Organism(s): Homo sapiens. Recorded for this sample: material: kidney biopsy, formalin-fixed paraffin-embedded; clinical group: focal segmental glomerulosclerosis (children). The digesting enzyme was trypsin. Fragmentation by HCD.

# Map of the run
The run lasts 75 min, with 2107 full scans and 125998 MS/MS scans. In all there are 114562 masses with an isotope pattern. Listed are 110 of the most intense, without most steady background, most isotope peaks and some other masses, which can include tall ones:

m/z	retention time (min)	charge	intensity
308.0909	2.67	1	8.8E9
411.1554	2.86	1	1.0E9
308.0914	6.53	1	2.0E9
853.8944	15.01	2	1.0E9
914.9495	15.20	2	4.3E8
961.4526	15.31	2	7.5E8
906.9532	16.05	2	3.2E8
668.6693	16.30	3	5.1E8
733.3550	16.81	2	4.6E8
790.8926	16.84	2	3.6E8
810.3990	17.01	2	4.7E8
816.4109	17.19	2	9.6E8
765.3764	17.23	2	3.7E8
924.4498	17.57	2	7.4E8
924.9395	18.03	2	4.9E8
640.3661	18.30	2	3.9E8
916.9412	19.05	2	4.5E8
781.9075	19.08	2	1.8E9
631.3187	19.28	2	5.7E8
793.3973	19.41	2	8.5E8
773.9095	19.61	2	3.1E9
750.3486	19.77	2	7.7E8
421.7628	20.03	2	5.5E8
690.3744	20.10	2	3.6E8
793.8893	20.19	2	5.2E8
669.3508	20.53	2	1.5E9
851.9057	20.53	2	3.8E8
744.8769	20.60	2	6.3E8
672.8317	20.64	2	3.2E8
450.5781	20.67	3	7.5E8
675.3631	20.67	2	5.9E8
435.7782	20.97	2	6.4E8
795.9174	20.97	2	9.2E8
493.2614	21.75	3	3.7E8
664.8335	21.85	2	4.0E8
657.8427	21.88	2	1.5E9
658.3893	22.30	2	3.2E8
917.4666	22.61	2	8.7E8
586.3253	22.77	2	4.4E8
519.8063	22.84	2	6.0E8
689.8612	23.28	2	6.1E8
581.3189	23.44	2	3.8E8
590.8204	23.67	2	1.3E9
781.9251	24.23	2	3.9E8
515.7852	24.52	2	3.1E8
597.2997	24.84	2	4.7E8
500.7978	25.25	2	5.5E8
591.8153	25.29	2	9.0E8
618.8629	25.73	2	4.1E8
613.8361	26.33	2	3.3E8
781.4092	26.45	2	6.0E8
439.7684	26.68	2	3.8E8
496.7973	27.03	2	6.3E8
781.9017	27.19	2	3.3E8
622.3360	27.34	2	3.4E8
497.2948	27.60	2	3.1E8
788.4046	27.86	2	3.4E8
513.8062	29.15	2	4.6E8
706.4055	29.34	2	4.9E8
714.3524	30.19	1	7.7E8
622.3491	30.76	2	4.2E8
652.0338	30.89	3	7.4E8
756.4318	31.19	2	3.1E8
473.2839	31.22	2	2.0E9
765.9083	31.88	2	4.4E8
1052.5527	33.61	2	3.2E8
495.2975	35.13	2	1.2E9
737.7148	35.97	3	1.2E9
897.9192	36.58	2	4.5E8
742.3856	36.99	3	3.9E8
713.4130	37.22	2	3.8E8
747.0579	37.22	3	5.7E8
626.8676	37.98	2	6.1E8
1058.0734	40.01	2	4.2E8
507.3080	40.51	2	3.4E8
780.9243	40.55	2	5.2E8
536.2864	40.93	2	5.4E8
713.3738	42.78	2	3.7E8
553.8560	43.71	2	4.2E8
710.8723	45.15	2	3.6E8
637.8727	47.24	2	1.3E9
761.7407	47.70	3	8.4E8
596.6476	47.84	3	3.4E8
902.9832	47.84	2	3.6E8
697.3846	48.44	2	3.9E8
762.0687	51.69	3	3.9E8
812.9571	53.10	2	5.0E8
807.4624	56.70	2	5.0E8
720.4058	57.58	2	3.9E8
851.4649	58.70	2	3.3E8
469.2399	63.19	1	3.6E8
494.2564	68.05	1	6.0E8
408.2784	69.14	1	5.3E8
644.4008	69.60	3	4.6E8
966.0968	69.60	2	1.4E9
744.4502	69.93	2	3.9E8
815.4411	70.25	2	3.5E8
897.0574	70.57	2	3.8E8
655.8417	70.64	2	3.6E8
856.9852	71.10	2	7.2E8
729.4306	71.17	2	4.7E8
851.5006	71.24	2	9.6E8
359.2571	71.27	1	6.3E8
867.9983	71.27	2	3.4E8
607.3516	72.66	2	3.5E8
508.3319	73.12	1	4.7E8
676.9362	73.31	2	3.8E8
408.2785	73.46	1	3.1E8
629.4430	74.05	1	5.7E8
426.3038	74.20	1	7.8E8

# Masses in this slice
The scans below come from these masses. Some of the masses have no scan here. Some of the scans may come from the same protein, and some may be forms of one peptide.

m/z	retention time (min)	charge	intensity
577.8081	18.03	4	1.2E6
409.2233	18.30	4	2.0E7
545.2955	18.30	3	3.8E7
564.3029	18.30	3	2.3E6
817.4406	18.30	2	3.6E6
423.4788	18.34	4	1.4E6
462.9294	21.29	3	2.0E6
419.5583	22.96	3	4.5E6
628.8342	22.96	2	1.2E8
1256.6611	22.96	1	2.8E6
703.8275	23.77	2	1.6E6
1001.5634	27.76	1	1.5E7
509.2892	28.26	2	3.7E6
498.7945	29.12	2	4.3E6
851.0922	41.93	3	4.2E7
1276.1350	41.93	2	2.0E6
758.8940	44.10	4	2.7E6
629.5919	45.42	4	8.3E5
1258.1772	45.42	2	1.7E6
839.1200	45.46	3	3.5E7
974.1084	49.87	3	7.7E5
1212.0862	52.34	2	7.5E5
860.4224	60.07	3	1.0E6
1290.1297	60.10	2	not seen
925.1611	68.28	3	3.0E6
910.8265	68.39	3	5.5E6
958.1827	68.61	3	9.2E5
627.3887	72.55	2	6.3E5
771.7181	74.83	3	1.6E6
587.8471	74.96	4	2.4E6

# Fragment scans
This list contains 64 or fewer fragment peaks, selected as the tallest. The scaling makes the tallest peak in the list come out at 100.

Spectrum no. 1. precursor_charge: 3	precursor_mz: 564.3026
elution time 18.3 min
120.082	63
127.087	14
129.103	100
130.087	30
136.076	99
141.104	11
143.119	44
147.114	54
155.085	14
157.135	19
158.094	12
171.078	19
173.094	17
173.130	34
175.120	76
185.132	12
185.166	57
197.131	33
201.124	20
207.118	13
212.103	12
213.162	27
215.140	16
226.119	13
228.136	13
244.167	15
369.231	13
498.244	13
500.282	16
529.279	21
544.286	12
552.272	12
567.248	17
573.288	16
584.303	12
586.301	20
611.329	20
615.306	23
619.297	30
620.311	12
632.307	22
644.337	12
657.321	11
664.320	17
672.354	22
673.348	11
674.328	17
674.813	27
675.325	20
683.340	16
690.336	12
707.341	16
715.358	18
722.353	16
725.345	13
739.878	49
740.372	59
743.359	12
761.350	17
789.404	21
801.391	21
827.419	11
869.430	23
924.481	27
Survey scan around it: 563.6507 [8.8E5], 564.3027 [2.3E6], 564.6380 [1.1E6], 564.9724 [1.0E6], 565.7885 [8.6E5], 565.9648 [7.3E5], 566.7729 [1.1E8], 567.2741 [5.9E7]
Top hit: IVLQNGAH(cam)EVFNHR - 75%
Interpreted peaks:
120.082 imm F
158.094 y1-NH3+
175.120 y1+
185.166 a2+
213.162 b2+
498.244 y7++
573.288 y4+
619.297 y10++
672.354 y5+
674.328 y11-H2O++
674.813 y11-NH3++
739.878 y12++
789.404 y13++
801.391 y6+

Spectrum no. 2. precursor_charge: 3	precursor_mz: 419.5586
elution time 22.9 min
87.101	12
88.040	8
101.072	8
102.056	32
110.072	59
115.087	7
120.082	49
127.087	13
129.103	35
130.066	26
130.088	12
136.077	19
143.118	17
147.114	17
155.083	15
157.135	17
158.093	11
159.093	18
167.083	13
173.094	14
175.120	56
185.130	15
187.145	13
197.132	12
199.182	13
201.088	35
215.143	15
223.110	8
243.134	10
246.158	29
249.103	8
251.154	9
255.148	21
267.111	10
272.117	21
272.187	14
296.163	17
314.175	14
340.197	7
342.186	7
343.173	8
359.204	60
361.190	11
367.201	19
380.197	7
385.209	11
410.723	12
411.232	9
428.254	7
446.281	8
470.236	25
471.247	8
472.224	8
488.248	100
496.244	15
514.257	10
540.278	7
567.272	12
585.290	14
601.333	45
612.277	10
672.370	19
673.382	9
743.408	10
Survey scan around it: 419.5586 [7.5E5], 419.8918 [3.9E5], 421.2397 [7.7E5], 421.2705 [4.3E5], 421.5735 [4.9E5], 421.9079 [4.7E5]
Top hit: EALAEAALESPR - 99%
Interpreted peaks:
102.056 a1+
157.135 int. AL-CO
158.093 y1-NH3+
173.094 a2+
175.120 y1+
185.130 int. AL
201.088 b2+
243.134 int. LE
255.148 y2-NH3+
296.163 b3-H2O+
314.175 b3+
359.204 y3+
367.201 b4-H2O+
385.209 b4+
470.236 y4-H2O+
488.248 y4+
496.244 b5-H2O+
514.257 b5+
585.290 b6+
601.333 y5+
672.370 y6+
743.408 y7+

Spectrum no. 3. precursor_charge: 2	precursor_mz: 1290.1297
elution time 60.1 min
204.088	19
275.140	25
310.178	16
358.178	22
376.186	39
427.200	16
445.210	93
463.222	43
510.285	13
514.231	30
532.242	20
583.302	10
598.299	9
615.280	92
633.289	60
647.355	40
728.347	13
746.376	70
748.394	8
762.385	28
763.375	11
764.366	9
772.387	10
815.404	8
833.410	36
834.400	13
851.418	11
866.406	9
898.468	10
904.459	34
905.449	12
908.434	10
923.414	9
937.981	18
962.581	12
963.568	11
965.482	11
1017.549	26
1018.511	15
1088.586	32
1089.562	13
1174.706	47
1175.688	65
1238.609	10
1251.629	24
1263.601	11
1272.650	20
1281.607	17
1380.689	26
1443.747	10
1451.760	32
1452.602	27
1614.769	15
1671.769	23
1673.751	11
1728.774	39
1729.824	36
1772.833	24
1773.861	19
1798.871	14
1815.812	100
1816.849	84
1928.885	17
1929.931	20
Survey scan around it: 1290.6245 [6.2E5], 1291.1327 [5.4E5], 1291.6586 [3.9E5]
Top hit: (fo)-VFTSSTISGGYAEYALAADHTVYK - 90%
Interpreted peaks:
275.140 b2+
310.178 y2+
358.178 b3-H2O+
376.186 b3+
445.210 b4-H2O+
463.222 b4+
510.285 y4+
532.242 b5-H2O+
633.289 b6-H2O+
647.355 y5+
746.376 b7-H2O+
762.385 y6+
815.404 y7-H2O+
833.410 y7+
851.418 b8+
904.459 y8+
908.434 b9+
1017.549 y9+
1088.586 y10+
1251.629 y11+
1281.607 p-NH3++
1380.689 y12+
1614.769 y14+
1671.769 y15+

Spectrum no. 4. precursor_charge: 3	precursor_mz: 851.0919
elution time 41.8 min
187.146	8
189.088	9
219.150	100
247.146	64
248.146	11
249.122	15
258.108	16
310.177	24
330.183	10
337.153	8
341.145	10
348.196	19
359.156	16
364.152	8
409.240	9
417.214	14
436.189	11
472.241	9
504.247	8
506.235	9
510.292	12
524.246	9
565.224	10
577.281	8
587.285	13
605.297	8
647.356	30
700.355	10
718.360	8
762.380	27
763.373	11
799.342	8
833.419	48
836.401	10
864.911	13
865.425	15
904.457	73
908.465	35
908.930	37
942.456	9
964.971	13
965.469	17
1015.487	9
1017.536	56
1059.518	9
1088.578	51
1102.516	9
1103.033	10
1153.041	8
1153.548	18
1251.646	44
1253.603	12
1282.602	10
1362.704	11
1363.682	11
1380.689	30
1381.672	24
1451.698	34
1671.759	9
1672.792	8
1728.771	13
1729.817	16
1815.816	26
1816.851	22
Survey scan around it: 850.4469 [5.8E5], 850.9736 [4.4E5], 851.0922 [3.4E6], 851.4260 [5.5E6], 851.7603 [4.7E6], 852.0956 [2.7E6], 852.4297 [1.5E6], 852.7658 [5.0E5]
Compared with scan 3, this peptide measures about 27.99 Da lighter. The peaks in common include scan 3's y5+, y6+, y7+, y8+, y9+, y10+, y11+ and y12+. Moved by the same mass: scan 3's b2+ to 247.146, b3+ to 348.196.
Top hit: VFTSSTISGGYAEYALAADHTVYK - 99%
Interpreted peaks:
189.088 int. TS
219.150 a2+
247.146 b2+
249.122 int. FT
258.108 int. AAD
310.177 y2+
330.183 b3-H2O+
348.196 b3+
364.152 int. YAE
409.240 y3+
417.214 y7++
504.247 b5-H2O+
510.292 y4+
605.297 b6-H2O+
647.356 y5+
762.380 y6+
833.419 y7+
836.401 y15++
864.911 y16++
904.457 y8+
964.971 y18++
965.469 y18++ 13C
1015.487 y19++
1017.536 y9+
1088.578 y10+
1102.516 y21++
1153.041 y22++
1153.548 b12-H2O+
1251.646 y11+
1282.602 b13-H2O+
1380.689 y12+
1451.698 y13+

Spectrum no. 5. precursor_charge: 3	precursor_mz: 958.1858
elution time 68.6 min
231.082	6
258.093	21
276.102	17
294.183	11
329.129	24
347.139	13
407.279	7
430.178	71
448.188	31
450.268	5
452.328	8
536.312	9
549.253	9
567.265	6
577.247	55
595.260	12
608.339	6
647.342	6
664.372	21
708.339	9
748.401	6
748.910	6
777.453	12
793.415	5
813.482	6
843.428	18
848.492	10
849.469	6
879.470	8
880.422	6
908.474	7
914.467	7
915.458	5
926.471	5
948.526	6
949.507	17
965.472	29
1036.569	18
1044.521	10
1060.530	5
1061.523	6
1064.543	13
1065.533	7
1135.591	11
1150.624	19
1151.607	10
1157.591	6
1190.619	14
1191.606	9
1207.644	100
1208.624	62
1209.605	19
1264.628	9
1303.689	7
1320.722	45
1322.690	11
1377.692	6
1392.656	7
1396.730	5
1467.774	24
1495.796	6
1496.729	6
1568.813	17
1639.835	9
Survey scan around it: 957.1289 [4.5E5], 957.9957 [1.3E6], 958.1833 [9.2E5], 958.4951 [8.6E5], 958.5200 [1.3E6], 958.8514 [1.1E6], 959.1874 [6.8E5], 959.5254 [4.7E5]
Top hit: KPLLPYTPGSDVAGVIEAVGDNASAFK(fo)K - 20%; else KPLLPYTPGSDVAGVIEAVGDNASAFKK(fo) - 15%
Interpreted peaks for the leading candidate:
450.268 y3+
452.328 b4+
608.339 y5+
748.401 b15++
793.415 y7+
813.482 b7+
843.428 y17-H2O++
965.472 y9+
1036.569 b10-H2O+
1064.543 y10+
1135.591 y11+
1151.607 b11-H2O+
1264.628 y12+
1322.690 b13-NH3+
1377.692 y13+
1396.730 b14+
1495.796 b15+

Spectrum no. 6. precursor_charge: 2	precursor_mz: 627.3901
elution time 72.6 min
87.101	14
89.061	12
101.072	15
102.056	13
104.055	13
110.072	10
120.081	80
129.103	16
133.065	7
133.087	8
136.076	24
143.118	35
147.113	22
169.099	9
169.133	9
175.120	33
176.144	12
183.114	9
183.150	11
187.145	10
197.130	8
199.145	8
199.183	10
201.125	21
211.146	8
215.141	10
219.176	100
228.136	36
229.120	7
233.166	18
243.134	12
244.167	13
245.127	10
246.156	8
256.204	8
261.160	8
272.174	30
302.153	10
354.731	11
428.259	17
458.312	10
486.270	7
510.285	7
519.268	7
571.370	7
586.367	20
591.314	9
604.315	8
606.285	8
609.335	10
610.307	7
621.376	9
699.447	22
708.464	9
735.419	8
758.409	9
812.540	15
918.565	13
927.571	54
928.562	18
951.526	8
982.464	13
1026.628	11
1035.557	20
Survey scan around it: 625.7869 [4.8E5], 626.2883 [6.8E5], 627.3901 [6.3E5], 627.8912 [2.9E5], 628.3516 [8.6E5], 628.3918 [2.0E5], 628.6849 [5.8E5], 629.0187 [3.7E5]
Top hit: GGLVDLLQVLAR - 99%
Interpreted peaks:
101.072 imm Q
175.120 y1+
228.136 b3+
246.156 y2+
458.312 y4+
586.367 y5+
699.447 y6+
812.540 y7+
927.571 y8+
1026.628 y9+

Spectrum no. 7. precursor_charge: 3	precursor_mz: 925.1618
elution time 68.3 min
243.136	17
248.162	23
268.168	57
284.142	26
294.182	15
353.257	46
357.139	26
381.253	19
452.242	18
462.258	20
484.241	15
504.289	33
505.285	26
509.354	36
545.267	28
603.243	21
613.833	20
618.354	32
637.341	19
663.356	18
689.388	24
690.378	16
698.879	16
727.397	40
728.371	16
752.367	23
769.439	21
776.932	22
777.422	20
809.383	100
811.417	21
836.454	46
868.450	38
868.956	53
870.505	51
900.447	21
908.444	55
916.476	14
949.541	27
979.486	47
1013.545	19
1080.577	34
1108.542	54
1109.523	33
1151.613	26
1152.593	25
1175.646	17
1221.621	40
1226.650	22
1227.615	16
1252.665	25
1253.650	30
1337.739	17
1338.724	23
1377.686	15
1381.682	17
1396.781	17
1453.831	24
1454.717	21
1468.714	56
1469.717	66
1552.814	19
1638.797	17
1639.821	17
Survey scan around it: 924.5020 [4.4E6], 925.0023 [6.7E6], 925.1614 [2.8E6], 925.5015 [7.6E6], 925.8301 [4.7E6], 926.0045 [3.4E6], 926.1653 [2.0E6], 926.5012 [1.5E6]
Top hit: (cam)-KPLLPYTPGSDVAGVIEAVGDNASAFK - 70%
Interpreted peaks:
243.136 int. IE
294.182 y2+
357.139 int. PGSD
452.242 y4+
504.289 b9-NH3++
505.285 y5-H2O+
509.354 b4+
613.833 b11++
637.341 y6+
663.356 b12++
690.378 b13-NH3++
698.879 b13++
727.397 b14++
752.367 y7+
776.932 b15++
809.383 y8+
870.505 b7+
908.444 y9+
949.541 b8-H2O+
979.486 y10+
1108.542 y11+
1152.593 b23-H2O++
1221.621 y12+
1226.650 b11+
1377.686 y14+
1396.781 b13+
1552.814 b15+

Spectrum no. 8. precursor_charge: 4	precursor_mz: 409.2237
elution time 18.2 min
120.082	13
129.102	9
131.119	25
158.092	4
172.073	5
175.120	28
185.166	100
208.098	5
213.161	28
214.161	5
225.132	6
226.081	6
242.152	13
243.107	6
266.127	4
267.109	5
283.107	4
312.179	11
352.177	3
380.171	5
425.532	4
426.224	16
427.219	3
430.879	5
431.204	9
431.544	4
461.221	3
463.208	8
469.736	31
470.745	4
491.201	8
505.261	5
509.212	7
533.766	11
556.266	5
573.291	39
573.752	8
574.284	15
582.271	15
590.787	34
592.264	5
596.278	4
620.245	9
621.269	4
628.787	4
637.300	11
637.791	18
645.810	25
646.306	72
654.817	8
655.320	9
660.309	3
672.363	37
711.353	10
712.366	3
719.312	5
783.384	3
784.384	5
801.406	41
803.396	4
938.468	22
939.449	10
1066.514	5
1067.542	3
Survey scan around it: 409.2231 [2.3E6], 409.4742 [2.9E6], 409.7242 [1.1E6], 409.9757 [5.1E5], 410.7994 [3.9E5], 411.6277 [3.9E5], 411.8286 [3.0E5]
Top hit: IVLQNGAHEVFNHR - 99%
Interpreted peaks:
120.082 imm F
158.092 y1-NH3+
172.073 int. NG
175.120 y1+
185.166 a2+
213.161 b2+
242.152 int. LQ
266.127 int. GAH
267.109 int. HE
312.179 y2+
380.171 int. NGAH
426.224 y3+
461.221 y7-NH3++
469.736 y7++
505.261 y8++
533.766 y9++
556.266 y4-NH3+
573.291 y4+
582.271 y10-NH3++
590.787 y10++
645.810 y11-H2O++
646.306 y11-NH3++
654.817 y11++
655.320 y11++ 13C
672.363 y5+
711.353 y12++
783.384 y6-H2O+
784.384 y6-NH3+
801.406 y6+
938.468 y7+
1066.514 y9+

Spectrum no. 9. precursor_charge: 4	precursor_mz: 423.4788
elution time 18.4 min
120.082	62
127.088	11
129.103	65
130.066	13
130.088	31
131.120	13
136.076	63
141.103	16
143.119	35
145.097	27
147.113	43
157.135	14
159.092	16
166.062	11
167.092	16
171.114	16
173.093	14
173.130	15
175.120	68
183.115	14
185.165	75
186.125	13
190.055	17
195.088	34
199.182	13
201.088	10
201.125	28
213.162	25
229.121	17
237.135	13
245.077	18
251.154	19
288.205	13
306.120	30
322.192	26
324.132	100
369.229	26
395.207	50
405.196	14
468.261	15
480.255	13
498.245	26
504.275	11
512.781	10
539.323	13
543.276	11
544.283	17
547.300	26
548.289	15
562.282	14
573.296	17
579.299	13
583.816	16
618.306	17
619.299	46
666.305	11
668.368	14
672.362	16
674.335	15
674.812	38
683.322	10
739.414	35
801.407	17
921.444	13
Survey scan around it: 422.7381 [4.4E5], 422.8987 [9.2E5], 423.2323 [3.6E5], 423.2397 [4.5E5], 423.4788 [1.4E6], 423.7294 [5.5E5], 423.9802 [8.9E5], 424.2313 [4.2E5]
Against scan 8, the neutral mass is about 57.02 Da heavier. Shared peaks include scan 8's b2+, y1+, y4+, y5+ and y6+. Moved by the same mass, divided by the ion's charge: scan 8's y7++ to 498.245, y9++ to 562.282, y10++ to 619.299, y11++ to 683.322.
Top hit: IVLQNGAH(cam)EVFNHR - 75%
Interpreted peaks:
120.082 imm F
175.120 y1+
185.165 a2+
213.162 b2+
395.207 y13++++
498.245 y7++
562.282 y9++
573.296 y4+
619.299 y10++
672.362 y5+
674.335 y11-H2O++
674.812 y11-NH3++
683.322 y11++
801.407 y6+

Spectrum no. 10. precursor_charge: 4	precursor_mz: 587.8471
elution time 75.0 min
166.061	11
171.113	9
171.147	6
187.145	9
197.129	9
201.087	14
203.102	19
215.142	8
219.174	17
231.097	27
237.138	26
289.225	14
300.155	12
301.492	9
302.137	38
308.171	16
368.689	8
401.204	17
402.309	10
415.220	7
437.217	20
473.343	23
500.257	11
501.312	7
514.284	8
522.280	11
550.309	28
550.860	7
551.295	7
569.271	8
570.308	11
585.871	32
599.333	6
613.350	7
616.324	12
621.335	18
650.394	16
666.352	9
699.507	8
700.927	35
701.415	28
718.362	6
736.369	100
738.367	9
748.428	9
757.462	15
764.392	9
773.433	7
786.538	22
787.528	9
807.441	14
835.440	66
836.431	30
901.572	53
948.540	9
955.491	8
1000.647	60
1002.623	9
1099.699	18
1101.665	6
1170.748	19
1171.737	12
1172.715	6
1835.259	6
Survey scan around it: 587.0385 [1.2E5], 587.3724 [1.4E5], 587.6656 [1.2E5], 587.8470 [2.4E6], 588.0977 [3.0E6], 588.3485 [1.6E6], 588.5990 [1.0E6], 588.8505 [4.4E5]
Top hit: VHAELADVLTEAVVDSILAIK(me)K - 80%; else VHAELADVLTEAVVDSILAIKK(me) - 10%
Interpreted peaks for the leading candidate:
171.113 int. AV
201.087 int. AE
203.102 int. TE-CO
231.097 int. TE
237.138 b2+
289.225 y2+
300.155 int. LAD
302.137 int. TEA
308.171 b3+
368.689 b7++
401.204 int. TEAV
402.309 y3+
415.220 int. LTEA
437.217 b4+
473.343 y4+
550.309 b5+
585.871 y11++
616.324 b12-H2O++
621.335 b6+
650.394 y12++
699.507 y6+
700.927 y13++
718.362 b7-H2O+
736.369 b7+
757.462 y14++
786.538 y7+
807.441 a8+
835.440 b8+
901.572 y8+
1000.647 y9+
1099.699 y10+
1170.748 y11+

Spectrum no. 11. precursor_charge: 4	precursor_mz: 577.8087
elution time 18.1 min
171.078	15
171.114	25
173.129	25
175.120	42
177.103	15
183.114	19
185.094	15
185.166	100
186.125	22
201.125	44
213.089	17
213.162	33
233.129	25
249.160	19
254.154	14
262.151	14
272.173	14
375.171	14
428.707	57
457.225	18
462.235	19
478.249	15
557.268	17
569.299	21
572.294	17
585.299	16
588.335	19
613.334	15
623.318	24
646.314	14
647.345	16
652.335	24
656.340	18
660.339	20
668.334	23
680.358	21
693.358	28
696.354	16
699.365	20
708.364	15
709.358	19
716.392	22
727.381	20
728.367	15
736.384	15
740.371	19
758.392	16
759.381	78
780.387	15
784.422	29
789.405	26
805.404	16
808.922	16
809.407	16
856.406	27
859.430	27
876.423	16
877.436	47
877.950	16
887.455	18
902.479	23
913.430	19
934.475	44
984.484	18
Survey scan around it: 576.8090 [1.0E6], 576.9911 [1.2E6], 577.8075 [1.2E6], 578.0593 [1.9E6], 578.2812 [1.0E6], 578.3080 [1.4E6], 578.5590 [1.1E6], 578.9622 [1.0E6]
Top hit: LVEVNGENVEK(me)ETHQQVVSR - 55%; else LVEVNGENVEKE(me)THQQVVSR - 20%
Interpreted peaks for the leading candidate:
175.120 y1+
185.166 a2+
213.162 b2+
262.151 y2+
585.299 y15+++
588.335 y5+
613.334 b11++
623.318 y16+++
656.340 y17+++
699.365 y6-NH3+
716.392 y6+
727.381 y12++
728.367 b13++
784.422 y13++
877.436 y15++
934.475 y16++

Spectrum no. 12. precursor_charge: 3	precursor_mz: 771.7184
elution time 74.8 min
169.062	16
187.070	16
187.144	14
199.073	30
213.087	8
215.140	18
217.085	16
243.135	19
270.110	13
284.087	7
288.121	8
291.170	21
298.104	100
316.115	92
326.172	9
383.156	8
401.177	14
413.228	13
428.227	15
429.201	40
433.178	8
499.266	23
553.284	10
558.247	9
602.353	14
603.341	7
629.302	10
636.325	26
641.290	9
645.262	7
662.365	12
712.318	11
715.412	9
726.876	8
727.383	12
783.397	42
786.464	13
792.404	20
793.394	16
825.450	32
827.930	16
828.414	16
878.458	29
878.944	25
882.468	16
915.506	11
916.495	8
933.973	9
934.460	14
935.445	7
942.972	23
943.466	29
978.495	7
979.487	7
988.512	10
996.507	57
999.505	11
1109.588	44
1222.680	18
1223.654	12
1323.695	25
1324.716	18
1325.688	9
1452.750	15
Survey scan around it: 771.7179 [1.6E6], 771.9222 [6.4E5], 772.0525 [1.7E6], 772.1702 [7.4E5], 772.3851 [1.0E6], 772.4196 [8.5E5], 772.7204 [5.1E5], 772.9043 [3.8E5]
Top hit: (ac)-GSELETAMETLINVFHAHSGK - 99%
Interpreted peaks:
169.062 b2-H2O+
187.070 b2+
187.144 int. TL-CO
199.073 int. SE-H2O
215.140 int. TL
217.085 int. SE
243.135 int. EL
288.121 a3+
291.170 y3+
298.104 b3-H2O+
316.115 b3+
428.227 y4+
429.201 b4+
433.178 int. ETAM
499.266 y5+
558.247 b5+
636.325 y6+
641.290 b6-H2O+
662.365 y12++
712.318 b7-H2O+
726.876 y13++
727.383 y13++ 13C
783.397 y7+
792.404 y14++
827.930 y15++
878.458 y16++
882.468 y8+
933.973 y17-H2O++
934.460 b17-H2O++
942.972 y17++
943.466 b17++
978.495 y9-H2O+
979.487 y9-NH3+
996.507 y9+
999.505 y18++
1109.588 y10+
1222.680 y11+
1323.695 y12+
1452.750 y13+

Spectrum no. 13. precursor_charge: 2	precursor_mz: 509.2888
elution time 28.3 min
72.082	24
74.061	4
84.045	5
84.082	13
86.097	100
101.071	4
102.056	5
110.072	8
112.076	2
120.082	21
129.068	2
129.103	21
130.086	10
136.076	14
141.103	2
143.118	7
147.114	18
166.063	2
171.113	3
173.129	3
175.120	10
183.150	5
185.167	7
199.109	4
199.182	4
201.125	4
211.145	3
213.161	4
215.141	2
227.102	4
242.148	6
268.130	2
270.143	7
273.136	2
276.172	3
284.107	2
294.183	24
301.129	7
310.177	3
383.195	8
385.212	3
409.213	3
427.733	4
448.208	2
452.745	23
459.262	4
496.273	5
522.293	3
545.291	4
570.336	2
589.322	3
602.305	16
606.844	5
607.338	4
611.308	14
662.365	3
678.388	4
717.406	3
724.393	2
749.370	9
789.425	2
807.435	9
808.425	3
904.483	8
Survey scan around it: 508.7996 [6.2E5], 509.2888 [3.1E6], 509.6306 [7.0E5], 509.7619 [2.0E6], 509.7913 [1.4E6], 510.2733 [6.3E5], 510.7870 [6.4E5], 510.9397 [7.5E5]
Top hit: LPEK(fo)LDFK - 90%
Interpreted peaks:
84.045 imm E-H2O
84.082 imm K-NH3
86.097 imm L/I
102.056 imm E
120.082 imm F
129.103 y1-H2O+
130.086 y1-NH3+
147.114 y1+
183.150 a2+
199.109 int. PE-CO
211.145 b2+
227.102 int. PE
276.172 y2-H2O+
294.183 y2+
383.195 int. PEK(fo)
385.212 int. K(fo)LD
409.213 y3+
452.745 y7++
522.293 y4+
611.308 int. PEK(fo)LD
678.388 y5+
724.393 b6+
789.425 y6-H2O+
807.435 y6+
904.483 y7+

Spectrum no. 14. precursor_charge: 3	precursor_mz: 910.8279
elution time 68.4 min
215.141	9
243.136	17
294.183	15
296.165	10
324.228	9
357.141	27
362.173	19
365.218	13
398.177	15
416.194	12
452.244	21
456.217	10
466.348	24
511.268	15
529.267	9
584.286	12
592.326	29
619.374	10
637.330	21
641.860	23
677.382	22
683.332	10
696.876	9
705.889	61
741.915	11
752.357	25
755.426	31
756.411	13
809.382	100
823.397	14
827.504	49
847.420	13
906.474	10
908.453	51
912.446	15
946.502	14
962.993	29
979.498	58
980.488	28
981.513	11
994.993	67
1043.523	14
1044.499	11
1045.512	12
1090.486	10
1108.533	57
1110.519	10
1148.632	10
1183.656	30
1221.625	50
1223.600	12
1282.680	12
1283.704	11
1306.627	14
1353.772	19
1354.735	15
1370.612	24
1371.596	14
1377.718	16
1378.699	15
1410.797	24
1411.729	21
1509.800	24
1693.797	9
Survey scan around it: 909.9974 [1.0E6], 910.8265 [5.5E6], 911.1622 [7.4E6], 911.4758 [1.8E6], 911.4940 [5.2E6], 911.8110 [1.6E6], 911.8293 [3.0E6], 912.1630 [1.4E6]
Top hit: no confident match

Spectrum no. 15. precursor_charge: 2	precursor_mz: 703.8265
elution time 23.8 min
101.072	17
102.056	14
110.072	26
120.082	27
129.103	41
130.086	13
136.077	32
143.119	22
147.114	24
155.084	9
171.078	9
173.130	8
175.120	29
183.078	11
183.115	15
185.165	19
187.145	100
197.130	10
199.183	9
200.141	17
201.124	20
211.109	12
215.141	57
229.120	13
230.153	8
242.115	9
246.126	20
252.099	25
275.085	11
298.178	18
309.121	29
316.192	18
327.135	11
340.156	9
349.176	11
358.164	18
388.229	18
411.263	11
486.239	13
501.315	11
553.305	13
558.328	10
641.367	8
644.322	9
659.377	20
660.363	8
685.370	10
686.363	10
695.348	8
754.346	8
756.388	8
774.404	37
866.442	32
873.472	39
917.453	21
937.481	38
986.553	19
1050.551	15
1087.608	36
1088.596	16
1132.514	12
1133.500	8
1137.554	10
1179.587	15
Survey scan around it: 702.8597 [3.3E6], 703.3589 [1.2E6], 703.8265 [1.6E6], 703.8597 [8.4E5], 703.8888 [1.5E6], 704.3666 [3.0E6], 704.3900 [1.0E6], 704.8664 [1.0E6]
Top hit: (fo)-GPSGYGFNLHSDK - 85%
Interpreted peaks:
110.072 imm H
120.082 imm F
129.103 y1-H2O+
130.086 y1-NH3+
136.077 imm Y
147.114 y1+
155.084 a2+
183.078 b2+
242.115 a3+
252.099 b3-H2O+
309.121 b4-H2O+
327.135 b4+
349.176 y3+
486.239 y4+
695.348 y6-H2O+
917.453 y8+
1137.554 y10+

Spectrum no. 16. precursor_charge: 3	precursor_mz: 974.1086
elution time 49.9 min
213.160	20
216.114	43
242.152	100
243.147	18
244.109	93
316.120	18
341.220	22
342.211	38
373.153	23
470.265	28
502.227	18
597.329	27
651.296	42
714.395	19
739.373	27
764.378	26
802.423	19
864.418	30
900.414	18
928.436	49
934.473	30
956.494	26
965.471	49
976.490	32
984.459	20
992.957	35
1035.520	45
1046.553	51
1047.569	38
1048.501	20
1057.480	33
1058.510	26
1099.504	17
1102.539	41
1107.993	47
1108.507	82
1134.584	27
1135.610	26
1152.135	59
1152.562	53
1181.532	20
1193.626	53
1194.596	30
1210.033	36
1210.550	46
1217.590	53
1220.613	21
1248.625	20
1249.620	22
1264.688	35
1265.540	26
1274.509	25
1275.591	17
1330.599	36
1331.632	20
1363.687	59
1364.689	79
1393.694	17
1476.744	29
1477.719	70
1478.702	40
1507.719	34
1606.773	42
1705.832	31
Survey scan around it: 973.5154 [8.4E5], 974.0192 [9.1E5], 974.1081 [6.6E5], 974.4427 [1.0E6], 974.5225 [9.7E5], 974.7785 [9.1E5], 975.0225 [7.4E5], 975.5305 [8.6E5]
Top hit: GWEEGFTEEGASYFIDHNQQTTAFR - 99%
Interpreted peaks:
216.114 a2+
244.109 b2+
373.153 b3+
739.373 y12++
864.418 y14++
928.436 y16++
965.471 y8+
984.459 y17-NH3++
992.957 y17++
1057.480 y18++
1099.504 y19-NH3++
1102.539 y9+
1107.993 y19++
1181.532 y20++
1210.033 y21++
1330.599 y23-NH3++
1477.719 y12+

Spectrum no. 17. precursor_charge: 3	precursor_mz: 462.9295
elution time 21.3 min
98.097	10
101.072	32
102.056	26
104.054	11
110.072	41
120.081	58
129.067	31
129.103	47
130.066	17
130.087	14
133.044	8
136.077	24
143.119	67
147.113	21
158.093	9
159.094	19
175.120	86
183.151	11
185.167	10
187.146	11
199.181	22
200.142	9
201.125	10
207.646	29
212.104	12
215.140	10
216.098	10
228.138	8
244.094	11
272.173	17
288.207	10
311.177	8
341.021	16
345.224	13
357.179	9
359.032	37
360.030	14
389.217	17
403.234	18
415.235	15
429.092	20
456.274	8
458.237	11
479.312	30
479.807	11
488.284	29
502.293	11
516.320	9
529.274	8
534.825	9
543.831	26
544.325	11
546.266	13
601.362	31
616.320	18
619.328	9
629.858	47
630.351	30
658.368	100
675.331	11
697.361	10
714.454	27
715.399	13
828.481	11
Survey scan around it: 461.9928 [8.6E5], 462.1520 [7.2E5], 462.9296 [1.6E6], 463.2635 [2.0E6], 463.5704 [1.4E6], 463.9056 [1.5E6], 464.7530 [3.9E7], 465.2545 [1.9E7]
Top hit: AGGDETK(me)LLVVDR - 85%
Interpreted peaks:
101.072 a2+
102.056 imm E
129.067 b2+
158.093 a3+
175.120 y1+
389.217 y3+
479.312 y8++
488.284 y4+
534.825 y9-H2O++
543.831 y9++
601.362 y5+
629.858 y11++
658.368 y12++
714.454 y6+

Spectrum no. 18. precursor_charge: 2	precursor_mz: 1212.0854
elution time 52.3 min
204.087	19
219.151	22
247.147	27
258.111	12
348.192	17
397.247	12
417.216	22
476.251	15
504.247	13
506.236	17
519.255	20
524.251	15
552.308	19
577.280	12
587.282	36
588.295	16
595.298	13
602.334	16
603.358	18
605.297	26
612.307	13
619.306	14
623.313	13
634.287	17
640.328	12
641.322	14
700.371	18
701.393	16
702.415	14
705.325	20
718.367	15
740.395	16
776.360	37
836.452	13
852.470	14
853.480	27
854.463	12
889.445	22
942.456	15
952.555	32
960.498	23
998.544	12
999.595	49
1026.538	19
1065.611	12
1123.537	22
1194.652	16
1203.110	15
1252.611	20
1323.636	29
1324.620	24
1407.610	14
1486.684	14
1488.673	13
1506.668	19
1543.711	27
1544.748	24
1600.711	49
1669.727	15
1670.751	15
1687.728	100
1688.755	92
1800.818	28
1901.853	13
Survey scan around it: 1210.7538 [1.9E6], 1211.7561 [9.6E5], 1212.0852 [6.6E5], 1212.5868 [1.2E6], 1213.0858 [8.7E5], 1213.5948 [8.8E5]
Compared with scan 4, this peptide measures about 128.10 Da lighter. Recurring here: that scan's b2+ and b3+. Moved by the same mass: scan 4's y5+ to 519.255 (y4+ here), y6+ to 634.287 (y5+ here), y7+ to 705.325 (y6+ here), y8+ to 776.360 (y7+ here), y9+ to 889.445 (y8+ here).
Top hit: VFTSSTISGGYAEYALAADHTVY - 99%
Interpreted peaks:
219.151 a2+
247.147 b2+
258.111 int. AAD
348.192 b3+
417.216 b4-H2O+
504.247 b5-H2O+
519.255 y4+
605.297 b6-H2O+
623.313 b6+
634.287 y5+
705.325 y6+
718.367 b7-H2O+
776.360 y7+
889.445 y8+
942.456 y9-H2O+
1123.537 y10+
1323.636 y12+
1486.684 y13+
1543.711 y14+
1600.711 y15+
1669.727 y16-H2O+
1687.728 y16+
1800.818 y17+

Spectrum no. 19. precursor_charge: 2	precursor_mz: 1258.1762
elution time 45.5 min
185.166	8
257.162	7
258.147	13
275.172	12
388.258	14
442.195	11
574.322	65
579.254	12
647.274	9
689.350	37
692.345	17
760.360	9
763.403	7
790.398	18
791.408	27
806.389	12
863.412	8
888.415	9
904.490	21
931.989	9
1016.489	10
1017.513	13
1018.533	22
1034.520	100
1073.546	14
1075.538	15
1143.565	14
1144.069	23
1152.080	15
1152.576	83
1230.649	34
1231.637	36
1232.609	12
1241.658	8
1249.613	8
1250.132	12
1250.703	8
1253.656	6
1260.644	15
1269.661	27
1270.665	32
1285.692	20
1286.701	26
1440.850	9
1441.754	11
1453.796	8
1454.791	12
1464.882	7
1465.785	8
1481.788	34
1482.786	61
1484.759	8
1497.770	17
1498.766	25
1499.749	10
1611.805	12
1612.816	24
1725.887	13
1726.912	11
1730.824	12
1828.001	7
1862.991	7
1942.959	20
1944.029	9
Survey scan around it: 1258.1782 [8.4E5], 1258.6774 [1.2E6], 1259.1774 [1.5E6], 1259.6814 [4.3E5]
Top hit: VIPSQEHLNGPLPVPFTN(deam)GEIQK - 99%
Interpreted peaks:
185.166 a2+
257.162 y2-H2O+
258.147 y2-NH3+
275.172 y2+
388.258 y3+
442.195 int. PSQE
574.322 y5+
579.254 int. PSQEH
647.274 int. PFTN(deam)GE
689.350 y6+
790.398 y7+
791.408 b7+
904.490 b8+
1018.533 b9+
1034.520 y9+
1143.565 y21-NH3++
1144.069 y21-NH3++ 13C
1152.080 y21++
1230.649 y11+
1285.692 b12+
1286.701 b12+ 13C

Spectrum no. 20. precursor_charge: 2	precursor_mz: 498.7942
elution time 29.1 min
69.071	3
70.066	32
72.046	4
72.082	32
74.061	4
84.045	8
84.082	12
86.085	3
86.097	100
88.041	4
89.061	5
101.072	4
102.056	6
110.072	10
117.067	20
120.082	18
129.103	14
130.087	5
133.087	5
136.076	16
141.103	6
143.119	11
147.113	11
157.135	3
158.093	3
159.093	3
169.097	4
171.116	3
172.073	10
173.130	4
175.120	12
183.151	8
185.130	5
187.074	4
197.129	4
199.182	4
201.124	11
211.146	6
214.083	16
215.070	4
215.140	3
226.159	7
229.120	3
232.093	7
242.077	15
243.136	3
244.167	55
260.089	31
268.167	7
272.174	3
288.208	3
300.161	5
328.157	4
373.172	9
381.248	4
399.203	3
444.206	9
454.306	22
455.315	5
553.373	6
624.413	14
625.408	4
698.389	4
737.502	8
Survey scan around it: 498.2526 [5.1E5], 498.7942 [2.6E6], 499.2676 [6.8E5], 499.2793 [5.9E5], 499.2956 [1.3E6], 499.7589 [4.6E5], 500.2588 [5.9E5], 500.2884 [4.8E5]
Top hit: (cam)-SDIAVPIPK - 70%
Interpreted peaks:
70.066 imm P
72.082 imm V
84.082 imm K-NH3
86.097 imm L/I
88.041 imm D
117.067 a1+
129.103 y1-H2O+
130.087 y1-NH3+
143.119 int. AV-CO
147.113 y1+
157.135 int. IA-CO
171.116 int. AV
183.151 int. PI-CO
185.130 int. IA
197.129 int. VP
201.124 int. DI-CO
211.146 int. PI
229.120 int. DI
232.093 a2+
242.077 b2-H2O+
244.167 y2+
260.089 b2+
268.167 int. AVP
373.172 b3+
444.206 b4+
454.306 y4+
553.373 y5+
624.413 y6+
737.502 y7+

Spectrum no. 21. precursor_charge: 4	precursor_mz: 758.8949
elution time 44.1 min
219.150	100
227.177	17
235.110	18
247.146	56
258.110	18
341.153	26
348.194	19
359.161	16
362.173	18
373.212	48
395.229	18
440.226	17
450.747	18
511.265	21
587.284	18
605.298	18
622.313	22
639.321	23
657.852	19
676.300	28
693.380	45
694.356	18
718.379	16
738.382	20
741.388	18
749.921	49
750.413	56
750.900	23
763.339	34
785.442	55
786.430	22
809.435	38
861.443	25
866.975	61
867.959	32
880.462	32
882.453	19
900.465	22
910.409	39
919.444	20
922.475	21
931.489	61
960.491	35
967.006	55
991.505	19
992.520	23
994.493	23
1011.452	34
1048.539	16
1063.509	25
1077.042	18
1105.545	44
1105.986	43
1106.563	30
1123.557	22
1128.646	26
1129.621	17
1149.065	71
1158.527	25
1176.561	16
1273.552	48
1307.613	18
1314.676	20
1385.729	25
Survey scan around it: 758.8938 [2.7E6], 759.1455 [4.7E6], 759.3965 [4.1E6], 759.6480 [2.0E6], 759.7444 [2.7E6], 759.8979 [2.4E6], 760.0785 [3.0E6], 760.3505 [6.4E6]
Against scan 4, the neutral mass is about 481.30 Da heavier. The peaks in common include that scan's b2+ and b3+. Moved by the same mass, divided by the ion's charge: that scan's y5+ to 1128.646 (y9+ here), y7++ to 657.852 (y11++ here), y8+ to 1385.729 (y12+ here), y15++ to 1077.042 (y19++ here), y16++ to 1105.545 (y20++ here).
Top hit: VFTSSTISGGYAEYALAADHTVYK(me)LPEK - 80%
Interpreted peaks:
219.150 a2+
235.110 int. YA
247.146 b2+
258.110 int. AAD
348.194 b3+
373.212 y3+
605.298 b6-H2O+
657.852 y11++
693.380 y12++
718.379 y19+++
749.921 y13++
785.442 y14++
866.975 y15++
919.444 b10-H2O+
922.475 y16-H2O++
931.489 y16++
967.006 y17++
1048.539 y18++
1077.042 y19++
1105.545 y20++
1128.646 y9+
1149.065 y21++
1385.729 y12+

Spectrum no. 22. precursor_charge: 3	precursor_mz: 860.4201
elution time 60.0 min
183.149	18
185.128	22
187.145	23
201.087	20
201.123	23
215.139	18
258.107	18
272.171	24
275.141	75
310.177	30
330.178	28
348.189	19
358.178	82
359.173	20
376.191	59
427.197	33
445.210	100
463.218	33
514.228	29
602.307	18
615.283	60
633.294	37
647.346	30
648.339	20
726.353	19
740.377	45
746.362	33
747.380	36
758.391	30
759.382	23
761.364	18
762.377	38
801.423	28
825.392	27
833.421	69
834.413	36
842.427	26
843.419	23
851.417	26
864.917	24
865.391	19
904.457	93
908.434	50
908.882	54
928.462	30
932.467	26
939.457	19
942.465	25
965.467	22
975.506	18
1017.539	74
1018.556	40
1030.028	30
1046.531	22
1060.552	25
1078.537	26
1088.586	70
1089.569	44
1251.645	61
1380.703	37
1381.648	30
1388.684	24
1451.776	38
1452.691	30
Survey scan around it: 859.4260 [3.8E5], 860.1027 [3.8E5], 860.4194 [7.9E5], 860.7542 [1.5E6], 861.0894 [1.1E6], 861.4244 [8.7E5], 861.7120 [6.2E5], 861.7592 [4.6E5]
The same neutral mass as scan 3, in a different charge state and at about the same time. The peaks in common include scan 3's y5+, y6+, y7+, y8+, y9+, y10+, y11+ and y12+.
Top hit: (fo)-VFTSSTISGGYAEYALAADHTVYK - 90%
Interpreted peaks:
185.128 int. AL
187.145 int. TI-CO
201.087 int. AE
201.123 int. IS
215.139 int. TI
275.141 b2+
310.177 y2+
348.189 a3+
358.178 b3-H2O+
376.191 b3+
445.210 b4-H2O+
463.218 b4+
633.294 b6-H2O+
647.346 y5+
726.353 y13++
746.362 b7-H2O+
762.377 y6+
833.421 y7+
851.417 b8+
864.917 y16++
904.457 y8+
908.434 b9+
965.467 b10+
1017.539 y9+
1088.586 y10+
1251.645 y11+
1380.703 y12+

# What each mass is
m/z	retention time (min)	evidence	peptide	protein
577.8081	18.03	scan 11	LVEVNGENVEK(me)ETHQQVVSR (uncertain)	NHERF1, if the peptide is right
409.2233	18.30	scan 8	IVLQNGAHEVFNHR	CRYZ
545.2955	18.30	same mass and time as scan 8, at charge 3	IVLQNGAHEVFNHR	CRYZ
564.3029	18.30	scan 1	IVLQNGAH(cam)EVFNHR (uncertain)	CRYZ, if the peptide is right
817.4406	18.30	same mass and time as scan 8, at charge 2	IVLQNGAHEVFNHR	CRYZ
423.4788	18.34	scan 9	IVLQNGAH(cam)EVFNHR (uncertain)	CRYZ, if the peptide is right
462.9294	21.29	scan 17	AGGDETK(me)LLVVDR	NHERF1
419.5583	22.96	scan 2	EALAEAALESPR	NHERF1
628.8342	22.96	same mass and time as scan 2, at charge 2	EALAEAALESPR	NHERF1
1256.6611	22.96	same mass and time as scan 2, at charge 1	EALAEAALESPR	NHERF1
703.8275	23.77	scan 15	(fo)-GPSGYGFNLHSDK	NHERF1
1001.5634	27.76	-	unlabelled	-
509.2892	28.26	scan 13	LPEK(fo)LDFK	CRYZ
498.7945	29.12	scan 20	(cam)-SDIAVPIPK (uncertain)	CRYZ, if the peptide is right
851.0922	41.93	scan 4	VFTSSTISGGYAEYALAADHTVYK	CRYZ
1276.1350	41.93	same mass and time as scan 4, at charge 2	VFTSSTISGGYAEYALAADHTVYK	CRYZ
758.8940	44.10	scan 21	VFTSSTISGGYAEYALAADHTVYK(me)LPEK (uncertain)	CRYZ, if the peptide is right
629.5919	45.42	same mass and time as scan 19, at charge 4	VIPSQEHLNGPLPVPFTN(deam)GEIQK	NHERF1
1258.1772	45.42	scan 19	VIPSQEHLNGPLPVPFTN(deam)GEIQK	NHERF1
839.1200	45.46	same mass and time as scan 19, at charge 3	VIPSQEHLNGPLPVPFTN(deam)GEIQK	NHERF1
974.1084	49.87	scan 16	GWEEGFTEEGASYFIDHNQQTTAFR	PLEKHA7
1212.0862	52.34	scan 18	VFTSSTISGGYAEYALAADHTVY	CRYZ
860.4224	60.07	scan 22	(fo)-VFTSSTISGGYAEYALAADHTVYK	CRYZ
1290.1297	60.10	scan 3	(fo)-VFTSSTISGGYAEYALAADHTVYK	CRYZ
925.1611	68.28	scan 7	(cam)-KPLLPYTPGSDVAGVIEAVGDNASAFK (uncertain)	CRYZ, if the peptide is right
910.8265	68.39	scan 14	unlabelled	-
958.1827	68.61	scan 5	KPLLPYTPGSDVAGVIEAVGDNASAFK(fo)K (only a guess)	CRYZ, if the peptide is right
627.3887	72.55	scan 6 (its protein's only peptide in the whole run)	GGLVDLLQVLAR	AP5B1 (rests on one peptide)
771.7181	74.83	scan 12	(ac)-GSELETAMETLINVFHAHSGK	S100A1
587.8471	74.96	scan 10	VHAELADVLTEAVVDSILAIK(me)K (site uncertain)	CCT6A

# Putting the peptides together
- Scans 2, 15, 17 and 19: 4 peptides of Na(+)/H(+) exchange regulatory cofactor NHE-RF1 (NHERF1, O14745). These scans cover residues 160-172, 221-233, 244-266 and 271-282 of its 358 residues. Scan 11 may belong here too.
- Scans 3, 4, 8, 13, 18 and 22: 4 peptides of Quinone oxidoreductase (CRYZ, Q08257). These scans cover residues 93-124 and 188-201 of its 329 residues. Scans 1, 5, 7, 9, 20 and 21 may belong here too.